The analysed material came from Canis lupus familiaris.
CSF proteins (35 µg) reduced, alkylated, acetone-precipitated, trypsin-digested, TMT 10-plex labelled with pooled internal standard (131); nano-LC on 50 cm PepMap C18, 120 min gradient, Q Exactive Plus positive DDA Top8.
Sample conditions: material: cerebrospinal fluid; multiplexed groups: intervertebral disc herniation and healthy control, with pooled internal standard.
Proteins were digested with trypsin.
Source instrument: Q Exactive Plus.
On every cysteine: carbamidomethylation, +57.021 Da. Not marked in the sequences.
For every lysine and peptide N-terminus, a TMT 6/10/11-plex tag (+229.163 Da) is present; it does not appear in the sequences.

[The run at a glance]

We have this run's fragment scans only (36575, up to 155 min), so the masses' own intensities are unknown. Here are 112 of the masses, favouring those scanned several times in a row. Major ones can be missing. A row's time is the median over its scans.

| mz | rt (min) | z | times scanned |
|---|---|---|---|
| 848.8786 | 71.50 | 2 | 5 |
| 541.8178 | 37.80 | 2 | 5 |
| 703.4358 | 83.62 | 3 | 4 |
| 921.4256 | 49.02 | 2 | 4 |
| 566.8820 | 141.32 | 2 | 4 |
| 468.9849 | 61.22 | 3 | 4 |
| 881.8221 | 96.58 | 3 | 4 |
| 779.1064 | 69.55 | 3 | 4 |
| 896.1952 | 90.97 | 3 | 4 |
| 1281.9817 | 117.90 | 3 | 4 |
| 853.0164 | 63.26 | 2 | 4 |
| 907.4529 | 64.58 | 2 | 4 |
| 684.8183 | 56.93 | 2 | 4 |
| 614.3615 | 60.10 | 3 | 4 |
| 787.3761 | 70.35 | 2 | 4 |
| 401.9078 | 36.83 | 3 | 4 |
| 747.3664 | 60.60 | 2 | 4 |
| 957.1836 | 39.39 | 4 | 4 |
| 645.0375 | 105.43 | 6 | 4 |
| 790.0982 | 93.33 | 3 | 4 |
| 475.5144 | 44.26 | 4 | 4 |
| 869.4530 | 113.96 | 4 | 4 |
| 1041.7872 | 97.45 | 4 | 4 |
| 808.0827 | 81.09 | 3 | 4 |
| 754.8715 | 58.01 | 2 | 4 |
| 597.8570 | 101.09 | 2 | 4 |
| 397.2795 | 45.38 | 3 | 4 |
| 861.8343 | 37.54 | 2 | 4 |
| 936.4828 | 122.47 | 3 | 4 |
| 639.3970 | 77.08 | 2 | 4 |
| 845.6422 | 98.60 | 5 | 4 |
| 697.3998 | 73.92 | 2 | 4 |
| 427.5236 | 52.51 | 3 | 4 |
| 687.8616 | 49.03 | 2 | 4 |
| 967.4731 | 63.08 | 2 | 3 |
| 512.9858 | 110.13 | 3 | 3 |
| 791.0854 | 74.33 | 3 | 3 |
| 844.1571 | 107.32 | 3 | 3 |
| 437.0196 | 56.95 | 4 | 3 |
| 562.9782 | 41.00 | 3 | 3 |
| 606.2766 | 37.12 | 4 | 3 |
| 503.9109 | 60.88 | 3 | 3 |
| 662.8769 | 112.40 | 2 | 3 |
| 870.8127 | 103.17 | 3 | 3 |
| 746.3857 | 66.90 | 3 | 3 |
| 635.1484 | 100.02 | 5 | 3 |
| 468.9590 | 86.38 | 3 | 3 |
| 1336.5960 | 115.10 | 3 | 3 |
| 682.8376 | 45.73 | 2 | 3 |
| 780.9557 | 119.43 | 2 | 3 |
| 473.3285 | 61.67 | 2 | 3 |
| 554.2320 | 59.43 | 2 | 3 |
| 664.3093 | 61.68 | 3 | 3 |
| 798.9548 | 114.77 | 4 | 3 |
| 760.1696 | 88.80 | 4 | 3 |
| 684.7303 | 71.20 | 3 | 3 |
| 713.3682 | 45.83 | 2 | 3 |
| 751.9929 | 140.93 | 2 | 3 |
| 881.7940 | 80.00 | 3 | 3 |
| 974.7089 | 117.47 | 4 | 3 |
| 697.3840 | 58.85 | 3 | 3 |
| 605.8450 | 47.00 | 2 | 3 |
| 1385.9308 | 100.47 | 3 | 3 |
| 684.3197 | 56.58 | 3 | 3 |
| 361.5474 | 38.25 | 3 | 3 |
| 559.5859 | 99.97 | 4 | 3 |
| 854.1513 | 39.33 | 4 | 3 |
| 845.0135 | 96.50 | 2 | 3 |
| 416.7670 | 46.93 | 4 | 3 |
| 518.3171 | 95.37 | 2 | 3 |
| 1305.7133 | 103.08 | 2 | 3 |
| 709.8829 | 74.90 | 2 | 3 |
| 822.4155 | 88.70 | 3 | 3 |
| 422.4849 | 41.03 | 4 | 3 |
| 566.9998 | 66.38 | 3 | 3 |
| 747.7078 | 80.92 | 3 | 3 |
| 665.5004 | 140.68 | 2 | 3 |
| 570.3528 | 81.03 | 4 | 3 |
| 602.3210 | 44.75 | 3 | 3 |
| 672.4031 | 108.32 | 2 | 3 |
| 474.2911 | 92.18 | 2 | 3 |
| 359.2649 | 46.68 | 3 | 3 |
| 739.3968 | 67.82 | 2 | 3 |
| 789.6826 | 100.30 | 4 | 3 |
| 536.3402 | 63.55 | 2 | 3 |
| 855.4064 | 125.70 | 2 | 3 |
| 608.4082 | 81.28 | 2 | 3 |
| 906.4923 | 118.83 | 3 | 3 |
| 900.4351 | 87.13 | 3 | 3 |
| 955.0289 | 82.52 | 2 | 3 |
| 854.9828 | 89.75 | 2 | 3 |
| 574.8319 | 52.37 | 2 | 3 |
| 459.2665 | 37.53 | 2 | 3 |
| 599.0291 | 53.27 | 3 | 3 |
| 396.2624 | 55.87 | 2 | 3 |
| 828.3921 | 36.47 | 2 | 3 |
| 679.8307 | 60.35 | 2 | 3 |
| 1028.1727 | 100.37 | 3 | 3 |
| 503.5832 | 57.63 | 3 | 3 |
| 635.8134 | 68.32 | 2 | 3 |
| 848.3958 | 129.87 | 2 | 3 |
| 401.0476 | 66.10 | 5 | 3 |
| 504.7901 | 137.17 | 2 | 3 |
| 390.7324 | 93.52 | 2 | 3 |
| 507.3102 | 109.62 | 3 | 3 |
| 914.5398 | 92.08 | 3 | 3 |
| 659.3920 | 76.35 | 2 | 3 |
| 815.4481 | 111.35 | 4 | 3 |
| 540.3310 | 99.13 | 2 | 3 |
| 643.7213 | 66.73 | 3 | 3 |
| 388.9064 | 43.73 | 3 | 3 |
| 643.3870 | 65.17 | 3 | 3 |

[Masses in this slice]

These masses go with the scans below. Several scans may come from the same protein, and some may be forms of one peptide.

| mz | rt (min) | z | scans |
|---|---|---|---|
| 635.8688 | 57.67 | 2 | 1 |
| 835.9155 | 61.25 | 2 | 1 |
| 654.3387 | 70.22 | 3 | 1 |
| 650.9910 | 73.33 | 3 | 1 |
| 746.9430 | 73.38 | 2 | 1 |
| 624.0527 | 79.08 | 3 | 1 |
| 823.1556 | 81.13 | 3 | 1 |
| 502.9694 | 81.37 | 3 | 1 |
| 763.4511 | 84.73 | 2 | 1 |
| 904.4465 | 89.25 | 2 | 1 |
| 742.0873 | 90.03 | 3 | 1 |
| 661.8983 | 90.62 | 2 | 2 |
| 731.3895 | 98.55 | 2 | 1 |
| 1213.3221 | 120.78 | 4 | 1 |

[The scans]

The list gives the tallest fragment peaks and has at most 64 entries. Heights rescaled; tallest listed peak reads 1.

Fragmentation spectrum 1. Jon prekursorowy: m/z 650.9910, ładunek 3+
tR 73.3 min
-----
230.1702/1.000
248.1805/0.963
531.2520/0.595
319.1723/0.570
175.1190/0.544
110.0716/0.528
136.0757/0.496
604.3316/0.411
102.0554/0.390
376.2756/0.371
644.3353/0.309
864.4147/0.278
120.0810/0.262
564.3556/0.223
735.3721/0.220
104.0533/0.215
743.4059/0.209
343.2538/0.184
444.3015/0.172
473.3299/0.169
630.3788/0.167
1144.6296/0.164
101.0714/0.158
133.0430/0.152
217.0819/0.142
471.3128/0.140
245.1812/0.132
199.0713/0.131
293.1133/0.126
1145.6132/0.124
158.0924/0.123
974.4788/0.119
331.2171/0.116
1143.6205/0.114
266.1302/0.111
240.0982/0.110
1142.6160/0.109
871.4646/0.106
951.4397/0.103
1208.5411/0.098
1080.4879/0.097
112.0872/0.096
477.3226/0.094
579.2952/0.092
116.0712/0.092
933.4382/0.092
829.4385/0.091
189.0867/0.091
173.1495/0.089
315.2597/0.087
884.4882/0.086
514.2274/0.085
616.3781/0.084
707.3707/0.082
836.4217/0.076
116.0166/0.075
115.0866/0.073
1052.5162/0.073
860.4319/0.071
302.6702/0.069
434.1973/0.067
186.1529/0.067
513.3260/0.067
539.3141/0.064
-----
Match: TLCMESEQVLPDGSR
How sure: high, 90%
Alternative assignments: nothing close
Annotated peaks: 230.1702 cleaved tag, 531.2520 y5, 319.1723 y3, 175.1190 y1, 604.3316 b3, 102.0554 Imm-E, 644.3353 y6, 864.4147 b5, 735.3721 b4, 104.0533 Imm-M, 743.4059 y7, 444.3015 b2, 101.0714 Imm-Q, 133.0430 Imm-C(cam), 158.0924 y1-NH3, 331.2171 b1, 266.1302 y5(2+), 871.4646 y8, 951.4397 b6, 1208.5411 b8, 1080.4879 b7, 112.0872 Imm-R-NH3, 933.4382 b6-H2O, 514.2274 y5-NH3, 836.4217 a5, 434.1973 y4

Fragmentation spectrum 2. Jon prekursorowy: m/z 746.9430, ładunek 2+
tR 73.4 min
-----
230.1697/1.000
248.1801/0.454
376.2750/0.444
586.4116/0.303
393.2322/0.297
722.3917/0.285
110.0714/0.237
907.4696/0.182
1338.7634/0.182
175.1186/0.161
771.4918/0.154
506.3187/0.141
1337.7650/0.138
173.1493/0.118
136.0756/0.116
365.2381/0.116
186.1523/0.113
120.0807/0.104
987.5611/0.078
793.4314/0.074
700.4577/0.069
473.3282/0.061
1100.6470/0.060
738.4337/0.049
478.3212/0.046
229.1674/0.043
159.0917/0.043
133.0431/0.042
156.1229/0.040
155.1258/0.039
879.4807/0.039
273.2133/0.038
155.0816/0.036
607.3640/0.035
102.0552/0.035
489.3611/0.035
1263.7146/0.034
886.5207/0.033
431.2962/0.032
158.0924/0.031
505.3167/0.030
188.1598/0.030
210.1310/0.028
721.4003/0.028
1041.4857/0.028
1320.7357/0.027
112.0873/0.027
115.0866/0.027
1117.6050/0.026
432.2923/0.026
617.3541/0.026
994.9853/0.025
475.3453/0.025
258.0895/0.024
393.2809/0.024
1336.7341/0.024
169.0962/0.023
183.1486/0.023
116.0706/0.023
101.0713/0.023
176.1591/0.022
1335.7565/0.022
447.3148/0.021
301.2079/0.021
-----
Match: YITDANPLK
How sure: very high, 99%
Alternative assignments: nothing close
Annotated peaks: 230.1697 cleaved tag, 376.2750 y1, 586.4116 y3, 393.2322 b1, 722.3917 b4, 907.4696 b6, 771.4918 y5, 506.3187 b2, 136.0756 Imm-Y, 365.2381 a1, 987.5611 y7, 793.4314 b5, 700.4577 y4, 1100.6470 y8, 738.4337 precursor-NH3(2+), 478.3212 a2, 879.4807 a6, 607.3640 b3, 489.3611 y2, 886.5207 y6, 1117.6050 b8

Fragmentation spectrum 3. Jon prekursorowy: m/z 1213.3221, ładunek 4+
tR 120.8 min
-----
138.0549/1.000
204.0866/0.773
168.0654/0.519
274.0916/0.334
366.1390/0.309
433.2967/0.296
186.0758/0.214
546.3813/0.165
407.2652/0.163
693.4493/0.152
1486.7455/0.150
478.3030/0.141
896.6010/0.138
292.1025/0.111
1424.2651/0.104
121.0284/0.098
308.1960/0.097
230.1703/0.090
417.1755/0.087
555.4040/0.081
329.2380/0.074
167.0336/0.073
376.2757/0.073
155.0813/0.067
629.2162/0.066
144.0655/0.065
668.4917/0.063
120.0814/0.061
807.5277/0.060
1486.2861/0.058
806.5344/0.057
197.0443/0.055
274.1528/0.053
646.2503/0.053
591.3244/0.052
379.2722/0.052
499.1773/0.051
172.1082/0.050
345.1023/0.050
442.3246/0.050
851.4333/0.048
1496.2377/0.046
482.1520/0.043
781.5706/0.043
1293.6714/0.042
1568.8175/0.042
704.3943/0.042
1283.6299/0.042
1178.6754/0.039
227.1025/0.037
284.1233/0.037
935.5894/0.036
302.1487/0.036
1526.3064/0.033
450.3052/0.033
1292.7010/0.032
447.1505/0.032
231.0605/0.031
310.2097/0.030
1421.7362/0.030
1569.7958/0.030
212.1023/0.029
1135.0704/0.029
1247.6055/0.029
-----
Match: unassigned

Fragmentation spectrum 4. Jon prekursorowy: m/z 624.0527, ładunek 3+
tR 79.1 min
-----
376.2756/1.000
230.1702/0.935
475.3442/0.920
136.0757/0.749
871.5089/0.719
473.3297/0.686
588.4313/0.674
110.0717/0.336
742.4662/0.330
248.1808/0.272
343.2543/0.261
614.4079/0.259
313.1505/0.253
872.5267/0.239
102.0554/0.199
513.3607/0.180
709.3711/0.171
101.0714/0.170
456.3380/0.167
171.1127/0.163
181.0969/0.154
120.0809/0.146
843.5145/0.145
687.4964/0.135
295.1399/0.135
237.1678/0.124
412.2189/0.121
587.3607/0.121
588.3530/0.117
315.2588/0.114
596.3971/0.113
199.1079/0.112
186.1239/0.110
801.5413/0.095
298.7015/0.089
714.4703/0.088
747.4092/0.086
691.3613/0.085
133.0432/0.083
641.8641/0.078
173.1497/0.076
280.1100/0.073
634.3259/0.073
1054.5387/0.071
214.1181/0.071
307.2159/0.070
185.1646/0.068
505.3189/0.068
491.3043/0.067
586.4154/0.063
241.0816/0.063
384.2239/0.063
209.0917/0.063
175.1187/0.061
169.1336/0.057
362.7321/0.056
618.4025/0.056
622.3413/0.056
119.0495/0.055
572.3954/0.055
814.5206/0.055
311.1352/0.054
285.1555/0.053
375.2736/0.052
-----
Match: ILGTQEPTNVIVK
How sure: very high, 99%
Alternative assignments: nothing close
Annotated peaks: 376.2756 y1, 230.1702 cleaved tag, 475.3442 y2, 871.5089 b6, 588.4313 y3, 742.4662 b5, 343.2543 b1, 614.4079 b4, 313.1505 int PTN, 102.0554 Imm-E, 513.3607 b3, 101.0714 Imm-Q, 456.3380 b2, 843.5145 a6, 687.4964 y4, 295.1399 int PTN-H2O, 412.2189 int PTNV, 315.2588 a1, 596.3971 b4-H2O, 801.5413 y5, 714.4703 a5, 586.4154 a4

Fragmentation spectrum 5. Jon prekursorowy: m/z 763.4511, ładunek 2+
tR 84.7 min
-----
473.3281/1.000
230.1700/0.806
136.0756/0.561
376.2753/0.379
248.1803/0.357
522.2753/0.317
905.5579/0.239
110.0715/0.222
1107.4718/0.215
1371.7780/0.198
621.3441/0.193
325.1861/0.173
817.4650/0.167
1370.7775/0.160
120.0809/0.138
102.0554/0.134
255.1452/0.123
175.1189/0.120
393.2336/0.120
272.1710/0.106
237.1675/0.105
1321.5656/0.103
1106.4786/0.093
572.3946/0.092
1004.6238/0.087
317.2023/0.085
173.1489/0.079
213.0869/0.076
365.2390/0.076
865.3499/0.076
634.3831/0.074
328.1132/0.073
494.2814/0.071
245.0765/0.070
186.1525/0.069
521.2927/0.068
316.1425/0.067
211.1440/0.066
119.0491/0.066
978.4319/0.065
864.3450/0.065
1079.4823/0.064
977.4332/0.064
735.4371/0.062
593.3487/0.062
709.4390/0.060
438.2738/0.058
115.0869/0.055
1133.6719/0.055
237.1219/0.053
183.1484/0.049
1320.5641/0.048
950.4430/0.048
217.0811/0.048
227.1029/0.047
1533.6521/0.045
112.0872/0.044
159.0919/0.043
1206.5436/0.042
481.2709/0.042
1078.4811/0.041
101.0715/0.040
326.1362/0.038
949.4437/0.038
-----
Match: YEVPVPLNIPR
How sure: very high, 99%
Alternative assignments: nothing close
Annotated peaks: 230.1700 cleaved tag, 136.0756 Imm-Y, 522.2753 b2, 905.5579 y8, 621.3441 b3, 325.1861 int PLN, 817.4650 b5, 102.0554 Imm-E, 255.1452 y2-NH3, 175.1189 y1, 393.2336 b1, 272.1710 y2, 1004.6238 y9, 365.2390 a1, 494.2814 a2, 593.3487 a3, 709.4390 y6, 438.2738 int PLNI, 1133.6719 y10, 112.0872 Imm-R-NH3

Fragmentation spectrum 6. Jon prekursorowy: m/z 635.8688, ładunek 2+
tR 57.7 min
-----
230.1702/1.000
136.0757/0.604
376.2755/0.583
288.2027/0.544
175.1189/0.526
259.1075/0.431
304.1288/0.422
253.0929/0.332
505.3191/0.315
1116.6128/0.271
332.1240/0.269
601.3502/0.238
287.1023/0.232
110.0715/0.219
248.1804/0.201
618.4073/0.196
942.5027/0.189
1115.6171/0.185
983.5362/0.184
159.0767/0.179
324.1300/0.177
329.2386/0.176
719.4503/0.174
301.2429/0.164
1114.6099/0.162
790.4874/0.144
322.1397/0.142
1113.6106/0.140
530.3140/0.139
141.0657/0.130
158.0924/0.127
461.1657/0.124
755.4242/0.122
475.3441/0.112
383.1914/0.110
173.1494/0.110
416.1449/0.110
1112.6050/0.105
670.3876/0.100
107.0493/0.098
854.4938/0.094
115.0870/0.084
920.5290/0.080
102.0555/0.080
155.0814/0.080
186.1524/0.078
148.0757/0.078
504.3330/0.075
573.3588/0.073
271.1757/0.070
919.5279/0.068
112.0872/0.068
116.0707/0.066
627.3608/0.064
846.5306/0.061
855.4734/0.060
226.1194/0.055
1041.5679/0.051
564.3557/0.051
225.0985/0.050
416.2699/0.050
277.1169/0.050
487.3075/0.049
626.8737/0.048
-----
Match: VSNAPGVEIR
How sure: very high, 99%
Alternative assignments: nothing close
Annotated peaks: 230.1702 cleaved tag, 288.2027 y2, 175.1189 y1, 601.3502 b4, 942.5027 y9, 983.5362 b8, 329.2386 b1, 301.2429 a1, 530.3140 b3, 158.0924 y1-NH3, 755.4242 b6, 383.1914 int PGVE, 670.3876 y6, 854.4938 b7, 102.0555 Imm-E, 573.3588 a4, 271.1757 y2-NH3, 112.0872 Imm-R-NH3, 627.3608 precursor-NH3(2+), 855.4734 y8, 226.1194 int APG, 416.2699 b2

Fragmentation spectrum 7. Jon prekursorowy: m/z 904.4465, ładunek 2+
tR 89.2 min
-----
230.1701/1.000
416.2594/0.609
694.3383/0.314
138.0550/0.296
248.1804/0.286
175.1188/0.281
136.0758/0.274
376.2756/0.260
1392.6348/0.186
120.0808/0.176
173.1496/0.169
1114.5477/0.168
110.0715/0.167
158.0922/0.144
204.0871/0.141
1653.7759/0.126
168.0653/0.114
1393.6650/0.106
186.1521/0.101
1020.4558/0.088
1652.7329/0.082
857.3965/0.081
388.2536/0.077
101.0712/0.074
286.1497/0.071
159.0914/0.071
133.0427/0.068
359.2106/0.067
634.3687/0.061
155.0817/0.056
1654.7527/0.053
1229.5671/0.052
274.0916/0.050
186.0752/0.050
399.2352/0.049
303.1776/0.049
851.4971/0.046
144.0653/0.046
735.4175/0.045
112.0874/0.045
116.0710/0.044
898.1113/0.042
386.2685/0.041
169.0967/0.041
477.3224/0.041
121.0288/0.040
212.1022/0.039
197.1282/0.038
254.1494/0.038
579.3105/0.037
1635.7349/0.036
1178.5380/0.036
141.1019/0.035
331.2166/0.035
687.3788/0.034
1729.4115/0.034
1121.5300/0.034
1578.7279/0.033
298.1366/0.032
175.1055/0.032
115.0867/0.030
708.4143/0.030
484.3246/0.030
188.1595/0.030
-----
Match: WYDYYTGVDIGAR
How sure: very high, 99%
Alternative assignments: nothing close
Annotated peaks: 230.1701 cleaved tag, 416.2594 y4, 694.3383 b3, 175.1188 y1, 136.0758 Imm-Y, 1392.6348 b9, 1114.5477 y10, 158.0922 y1-NH3, 1020.4558 b5, 857.3965 b4, 388.2536 a1, 286.1497 y3-NH3, 159.0914 Imm-W, 1229.5671 y11, 399.2352 y4-NH3, 303.1776 y3, 112.0874 Imm-R-NH3, 579.3105 b2, 1178.5380 b7, 687.3788 y7, 1121.5300 b6

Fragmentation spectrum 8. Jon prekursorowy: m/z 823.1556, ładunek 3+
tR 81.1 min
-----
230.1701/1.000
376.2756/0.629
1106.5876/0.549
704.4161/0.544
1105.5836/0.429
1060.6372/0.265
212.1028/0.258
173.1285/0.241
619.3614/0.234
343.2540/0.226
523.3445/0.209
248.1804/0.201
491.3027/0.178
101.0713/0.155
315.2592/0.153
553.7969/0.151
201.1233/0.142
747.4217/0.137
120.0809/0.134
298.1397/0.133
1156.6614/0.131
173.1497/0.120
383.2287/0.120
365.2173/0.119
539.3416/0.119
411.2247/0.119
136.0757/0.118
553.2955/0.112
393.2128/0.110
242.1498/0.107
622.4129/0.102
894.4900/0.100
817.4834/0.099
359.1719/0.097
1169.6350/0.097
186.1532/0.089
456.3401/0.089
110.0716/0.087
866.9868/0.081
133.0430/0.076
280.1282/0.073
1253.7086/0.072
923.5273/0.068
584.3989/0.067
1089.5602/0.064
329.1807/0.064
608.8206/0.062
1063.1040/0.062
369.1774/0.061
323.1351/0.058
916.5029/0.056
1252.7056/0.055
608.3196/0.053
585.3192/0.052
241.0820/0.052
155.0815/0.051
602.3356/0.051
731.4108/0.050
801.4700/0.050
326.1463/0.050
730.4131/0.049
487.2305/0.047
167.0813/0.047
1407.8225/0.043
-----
Match: ILQSTYKDPNNLVFK
How sure: very high, 99%
Alternative assignments: nothing close
Annotated peaks: 230.1701 cleaved tag, 376.2756 y1, 704.4161 b8(2+), 1060.6372 y7, 343.2540 b1, 523.3445 y2, 101.0713 Imm-Q, 315.2592 a1, 120.0809 Imm-F, 136.0757 Imm-Y, 622.4129 y3, 817.4834 precursor-NH3(3+), 456.3401 b2, 866.9868 b11(2+), 923.5273 b12(2+), 584.3989 b3, 329.1807 int LQS, 1063.1040 y14(2+), 326.1463 int PNN, 1407.8225 b8

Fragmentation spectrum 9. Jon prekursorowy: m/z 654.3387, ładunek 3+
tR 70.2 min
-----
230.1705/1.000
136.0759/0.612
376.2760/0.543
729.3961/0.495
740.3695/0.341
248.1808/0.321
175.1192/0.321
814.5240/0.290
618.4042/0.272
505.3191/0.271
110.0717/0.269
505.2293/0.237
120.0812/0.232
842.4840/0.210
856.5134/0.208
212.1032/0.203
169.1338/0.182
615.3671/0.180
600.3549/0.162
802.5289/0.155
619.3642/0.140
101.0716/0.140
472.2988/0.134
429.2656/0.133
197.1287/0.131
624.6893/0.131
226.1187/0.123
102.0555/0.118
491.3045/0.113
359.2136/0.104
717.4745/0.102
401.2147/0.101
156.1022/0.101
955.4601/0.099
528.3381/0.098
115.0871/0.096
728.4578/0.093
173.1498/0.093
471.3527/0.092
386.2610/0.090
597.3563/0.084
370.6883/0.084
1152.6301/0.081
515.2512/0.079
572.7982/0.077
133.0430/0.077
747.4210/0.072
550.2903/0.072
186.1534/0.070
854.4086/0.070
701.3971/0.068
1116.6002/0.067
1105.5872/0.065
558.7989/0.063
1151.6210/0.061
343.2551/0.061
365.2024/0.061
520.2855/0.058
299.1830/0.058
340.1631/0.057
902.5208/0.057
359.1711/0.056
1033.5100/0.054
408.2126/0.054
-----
Match: ELQELYTNPQNPER via the M+1 peak
How sure: very high, 99%
Alternative assignments: nothing close
Annotated peaks: 230.1705 cleaved tag, 136.0759 Imm-Y, 729.3961 b4, 740.3695 y6, 175.1192 y1, 842.4840 b5, 600.3549 b3, 101.0716 Imm-Q, 472.2988 b2, 102.0555 Imm-E, 359.2136 b1, 401.2147 y3, 955.4601 y8, 370.6883 y6(2+), 854.4086 y7, 340.1631 int NPQ

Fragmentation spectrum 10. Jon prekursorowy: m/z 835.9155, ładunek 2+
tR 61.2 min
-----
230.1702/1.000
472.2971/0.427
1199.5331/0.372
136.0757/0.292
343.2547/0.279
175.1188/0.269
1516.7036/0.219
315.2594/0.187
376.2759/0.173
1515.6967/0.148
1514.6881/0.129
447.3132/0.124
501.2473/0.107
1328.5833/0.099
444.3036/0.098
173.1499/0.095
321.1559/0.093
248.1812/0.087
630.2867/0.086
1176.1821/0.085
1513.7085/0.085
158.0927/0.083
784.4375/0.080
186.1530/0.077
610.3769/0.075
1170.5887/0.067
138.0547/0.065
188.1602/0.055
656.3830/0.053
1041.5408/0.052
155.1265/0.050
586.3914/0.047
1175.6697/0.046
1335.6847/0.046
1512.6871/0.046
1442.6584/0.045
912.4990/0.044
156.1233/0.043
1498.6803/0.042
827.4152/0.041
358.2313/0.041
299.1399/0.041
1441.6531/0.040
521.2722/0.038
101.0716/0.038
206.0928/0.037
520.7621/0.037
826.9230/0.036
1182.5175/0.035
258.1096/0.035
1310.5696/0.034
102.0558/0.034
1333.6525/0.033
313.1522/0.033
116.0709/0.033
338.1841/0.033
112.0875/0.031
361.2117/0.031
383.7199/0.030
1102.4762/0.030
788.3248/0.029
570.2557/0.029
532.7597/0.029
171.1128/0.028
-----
Match: LEPSQQEEYYR
How sure: very high, 99%
Alternative assignments: nothing close
Annotated peaks: 230.1702 cleaved tag, 472.2971 b2, 1199.5331 y9, 136.0757 Imm-Y, 343.2547 b1, 175.1188 y1, 315.2594 a1, 501.2473 y3, 1328.5833 y10, 444.3036 a2, 321.1559 y2-NH3, 630.2867 y4, 158.0927 y1-NH3, 784.4375 b5, 1170.5887 b8, 656.3830 b4, 1041.5408 b7, 912.4990 b6, 827.4152 precursor-NH3(2+), 101.0716 Imm-Q, 826.9230 precursor-H2O(2+), 1182.5175 y9-NH3, 258.1096 int QE, 1310.5696 y10-H2O, 102.0558 Imm-E, 1333.6525 b9, 313.1522 int PSQ, 338.1841 y2, 112.0875 Imm-R-NH3, 1102.4762 y8, 570.2557 int PSQQE

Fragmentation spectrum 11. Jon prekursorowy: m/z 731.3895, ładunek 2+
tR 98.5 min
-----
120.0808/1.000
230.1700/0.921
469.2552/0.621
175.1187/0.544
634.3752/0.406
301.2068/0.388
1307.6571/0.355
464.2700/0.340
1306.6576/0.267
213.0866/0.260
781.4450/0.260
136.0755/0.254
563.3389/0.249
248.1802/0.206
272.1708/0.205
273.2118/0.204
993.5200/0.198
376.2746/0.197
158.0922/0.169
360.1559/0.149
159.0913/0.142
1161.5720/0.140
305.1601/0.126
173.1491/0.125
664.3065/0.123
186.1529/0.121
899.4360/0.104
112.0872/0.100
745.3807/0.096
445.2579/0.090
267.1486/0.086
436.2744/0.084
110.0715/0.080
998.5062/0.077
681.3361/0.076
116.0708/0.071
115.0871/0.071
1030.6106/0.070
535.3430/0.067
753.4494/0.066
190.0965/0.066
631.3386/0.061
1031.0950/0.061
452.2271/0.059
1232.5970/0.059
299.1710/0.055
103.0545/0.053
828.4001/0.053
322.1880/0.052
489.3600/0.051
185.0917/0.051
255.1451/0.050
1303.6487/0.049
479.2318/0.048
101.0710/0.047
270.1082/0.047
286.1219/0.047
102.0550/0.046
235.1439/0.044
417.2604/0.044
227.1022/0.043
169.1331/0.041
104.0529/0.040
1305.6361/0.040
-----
Match: AYVAFPDFFR
How sure: very high, 99%
Alternative assignments: nothing close
Annotated peaks: 120.0808 Imm-F, 230.1700 cleaved tag, 469.2552 y3, 175.1187 y1, 634.3752 b4, 301.2068 b1, 464.2700 b2, 213.0866 int PD, 781.4450 b5, 136.0755 Imm-Y, 563.3389 b3, 273.2118 a1, 993.5200 b7, 158.0922 y1-NH3, 360.1559 int FPD, 1161.5720 y9, 305.1601 y2-NH3, 664.3065 y5-NH3, 899.4360 y7, 112.0872 Imm-R-NH3, 436.2744 a2, 998.5062 y8, 681.3361 y5, 535.3430 a3, 753.4494 a5, 452.2271 y3-NH3, 828.4001 y6, 322.1880 y2, 185.0917 int PD-CO

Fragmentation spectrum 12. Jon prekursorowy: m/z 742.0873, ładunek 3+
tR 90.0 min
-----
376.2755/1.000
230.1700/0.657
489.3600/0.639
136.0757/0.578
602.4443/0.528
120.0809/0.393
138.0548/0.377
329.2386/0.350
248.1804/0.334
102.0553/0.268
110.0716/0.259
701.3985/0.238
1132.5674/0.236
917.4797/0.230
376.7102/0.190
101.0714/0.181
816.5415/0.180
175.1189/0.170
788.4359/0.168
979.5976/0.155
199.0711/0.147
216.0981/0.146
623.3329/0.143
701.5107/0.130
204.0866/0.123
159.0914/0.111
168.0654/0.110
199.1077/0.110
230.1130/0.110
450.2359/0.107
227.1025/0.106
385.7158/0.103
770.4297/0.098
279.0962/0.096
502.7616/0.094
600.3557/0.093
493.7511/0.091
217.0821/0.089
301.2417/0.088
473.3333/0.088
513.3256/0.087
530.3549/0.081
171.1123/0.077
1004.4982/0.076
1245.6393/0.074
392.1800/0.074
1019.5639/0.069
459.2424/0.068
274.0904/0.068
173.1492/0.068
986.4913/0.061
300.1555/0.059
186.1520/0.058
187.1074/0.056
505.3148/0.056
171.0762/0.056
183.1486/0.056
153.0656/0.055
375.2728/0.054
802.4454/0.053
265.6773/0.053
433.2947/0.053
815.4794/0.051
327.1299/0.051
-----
Match: VPSSTSESQLYDVLIK
How sure: very high, 99%
Alternative assignments: nothing close
Annotated peaks: 376.2755 y1, 230.1700 cleaved tag, 489.3600 y2, 136.0757 Imm-Y, 602.4443 y3, 329.2386 b1, 102.0553 Imm-E, 701.3985 b5, 1132.5674 b9, 917.4797 b7, 101.0714 Imm-Q, 816.5415 y5, 788.4359 b6, 979.5976 y6, 199.0711 int SE-H2O, 216.0981 int SQ, 701.5107 y4, 770.4297 b6-H2O, 279.0962 int YD, 600.3557 b4, 217.0821 int SE, 301.2417 a1, 513.3256 b3, 1004.4982 b8, 1245.6393 b10, 392.1800 int LYD, 986.4913 b8-H2O

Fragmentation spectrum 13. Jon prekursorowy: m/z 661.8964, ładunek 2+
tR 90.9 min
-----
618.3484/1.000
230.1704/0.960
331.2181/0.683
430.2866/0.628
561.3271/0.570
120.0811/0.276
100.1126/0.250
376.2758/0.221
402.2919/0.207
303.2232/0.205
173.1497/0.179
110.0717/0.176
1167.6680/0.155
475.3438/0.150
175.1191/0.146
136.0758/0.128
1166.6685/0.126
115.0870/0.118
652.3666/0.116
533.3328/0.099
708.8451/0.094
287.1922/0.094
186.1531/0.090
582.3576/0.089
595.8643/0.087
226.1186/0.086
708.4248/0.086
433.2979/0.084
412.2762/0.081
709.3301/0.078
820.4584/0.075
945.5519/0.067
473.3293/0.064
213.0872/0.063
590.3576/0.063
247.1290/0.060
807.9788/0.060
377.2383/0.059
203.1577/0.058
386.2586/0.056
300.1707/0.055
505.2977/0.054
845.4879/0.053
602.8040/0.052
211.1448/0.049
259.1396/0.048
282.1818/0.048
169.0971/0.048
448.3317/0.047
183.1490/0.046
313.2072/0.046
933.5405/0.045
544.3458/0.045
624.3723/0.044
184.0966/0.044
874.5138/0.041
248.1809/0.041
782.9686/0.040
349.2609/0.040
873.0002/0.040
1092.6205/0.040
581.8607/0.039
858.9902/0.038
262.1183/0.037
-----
Match: FAGFPALITR via the M+1 peak
How sure: high, 90%
Alternative assignments: nothing close
Annotated peaks: 230.1704 cleaved tag, 120.0811 Imm-F, 175.1191 y1, 652.3666 b4, 287.1922 y5(2+), 820.4584 b6, 945.5519 y9, 377.2383 b1, 505.2977 b3, 259.1396 y2-NH3, 933.5405 b7, 624.3723 a4, 874.5138 y8

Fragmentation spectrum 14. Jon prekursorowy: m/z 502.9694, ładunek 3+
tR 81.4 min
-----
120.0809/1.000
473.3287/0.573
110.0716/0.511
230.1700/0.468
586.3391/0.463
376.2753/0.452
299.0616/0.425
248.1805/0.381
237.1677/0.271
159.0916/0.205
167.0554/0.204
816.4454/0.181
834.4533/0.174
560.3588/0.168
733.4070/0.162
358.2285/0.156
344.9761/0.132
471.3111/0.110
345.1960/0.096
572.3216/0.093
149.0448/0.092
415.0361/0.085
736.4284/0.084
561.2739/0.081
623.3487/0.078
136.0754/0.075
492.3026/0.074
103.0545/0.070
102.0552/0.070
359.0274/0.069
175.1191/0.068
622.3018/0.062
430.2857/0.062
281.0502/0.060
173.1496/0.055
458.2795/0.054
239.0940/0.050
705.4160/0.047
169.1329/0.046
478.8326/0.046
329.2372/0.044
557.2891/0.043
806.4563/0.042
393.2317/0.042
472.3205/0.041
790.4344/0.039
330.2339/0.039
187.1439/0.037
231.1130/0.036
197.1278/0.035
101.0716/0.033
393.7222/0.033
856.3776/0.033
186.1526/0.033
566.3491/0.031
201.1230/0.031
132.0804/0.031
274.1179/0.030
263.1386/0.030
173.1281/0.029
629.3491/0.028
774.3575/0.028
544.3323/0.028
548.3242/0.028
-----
Match: QLDFTLSPK
How sure: very high, 99%
Alternative assignments: nothing close
Annotated peaks: 120.0809 Imm-F, 473.3287 y2, 230.1700 cleaved tag, 586.3391 b3, 376.2753 y1, 237.1677 y2(2+), 816.4454 b5-H2O, 834.4533 b5, 560.3588 y3, 733.4070 b4, 358.2285 b1, 471.3111 b2, 705.4160 a4, 806.4563 a5, 330.2339 a1, 101.0716 Imm-Q, 201.1230 int LS, 173.1281 int LS-CO

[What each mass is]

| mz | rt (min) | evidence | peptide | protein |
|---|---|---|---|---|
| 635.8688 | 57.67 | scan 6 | VSNAPGVEIR | SLC12A4 |
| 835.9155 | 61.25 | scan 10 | LEPSQQEEYYR | SLC12A4 |
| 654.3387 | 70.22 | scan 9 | ELQELYTNPQNPER via the M+1 peak | P-type domain-containing protein (A0A8C0QNL5) |
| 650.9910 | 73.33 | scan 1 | TLCMESEQVLPDGSR | P-type domain-containing protein (A0A8C0QNL5) |
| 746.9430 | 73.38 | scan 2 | YITDANPLK | P-type domain-containing protein (A0A8C0QNL5) |
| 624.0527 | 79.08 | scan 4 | ILGTQEPTNVIVK | P-type domain-containing protein (A0A8C0QNL5) |
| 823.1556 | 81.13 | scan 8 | ILQSTYKDPNNLVFK | P-type domain-containing protein (A0A8C0QNL5) |
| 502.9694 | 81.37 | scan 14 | QLDFTLSPK | P-type domain-containing protein (A0A8C0QNL5) |
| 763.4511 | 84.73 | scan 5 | YEVPVPLNIPR | P-type domain-containing protein (A0A8C0QNL5) |
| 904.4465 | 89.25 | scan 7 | WYDYYTGVDIGAR | P-type domain-containing protein (A0A8C0QNL5) |
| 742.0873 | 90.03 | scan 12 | VPSSTSESQLYDVLIK | P-type domain-containing protein (A0A8C0QNL5) |
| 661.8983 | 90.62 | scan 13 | FAGFPALITR via the M+1 peak | P-type domain-containing protein (A0A8C0QNL5) |
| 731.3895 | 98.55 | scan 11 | AYVAFPDFFR | P-type domain-containing protein (A0A8C0QNL5) |
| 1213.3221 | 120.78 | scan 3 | unknown | - |

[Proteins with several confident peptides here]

- Scans 1, 2, 4, 5, 7, 8, 9, 11, 12, 13 and 14: 11 peptides of P-type domain-containing protein (A0A8C0QNL5). These scans cover residues 860-874, 878-890, 1036-1062, 1260-1278, 1352-1361, 1371-1384, 1435-1449, 1656-1668 and 1761-1769 of its 1831 residues.
- Scans 6 and 10: 2 peptides of Phosphatidylcholine-sterol acyltransferase (SLC12A4, A0A8C0SJ23). These scans cover residues 1172-1181 and 1230-1240 of its 1498 residues.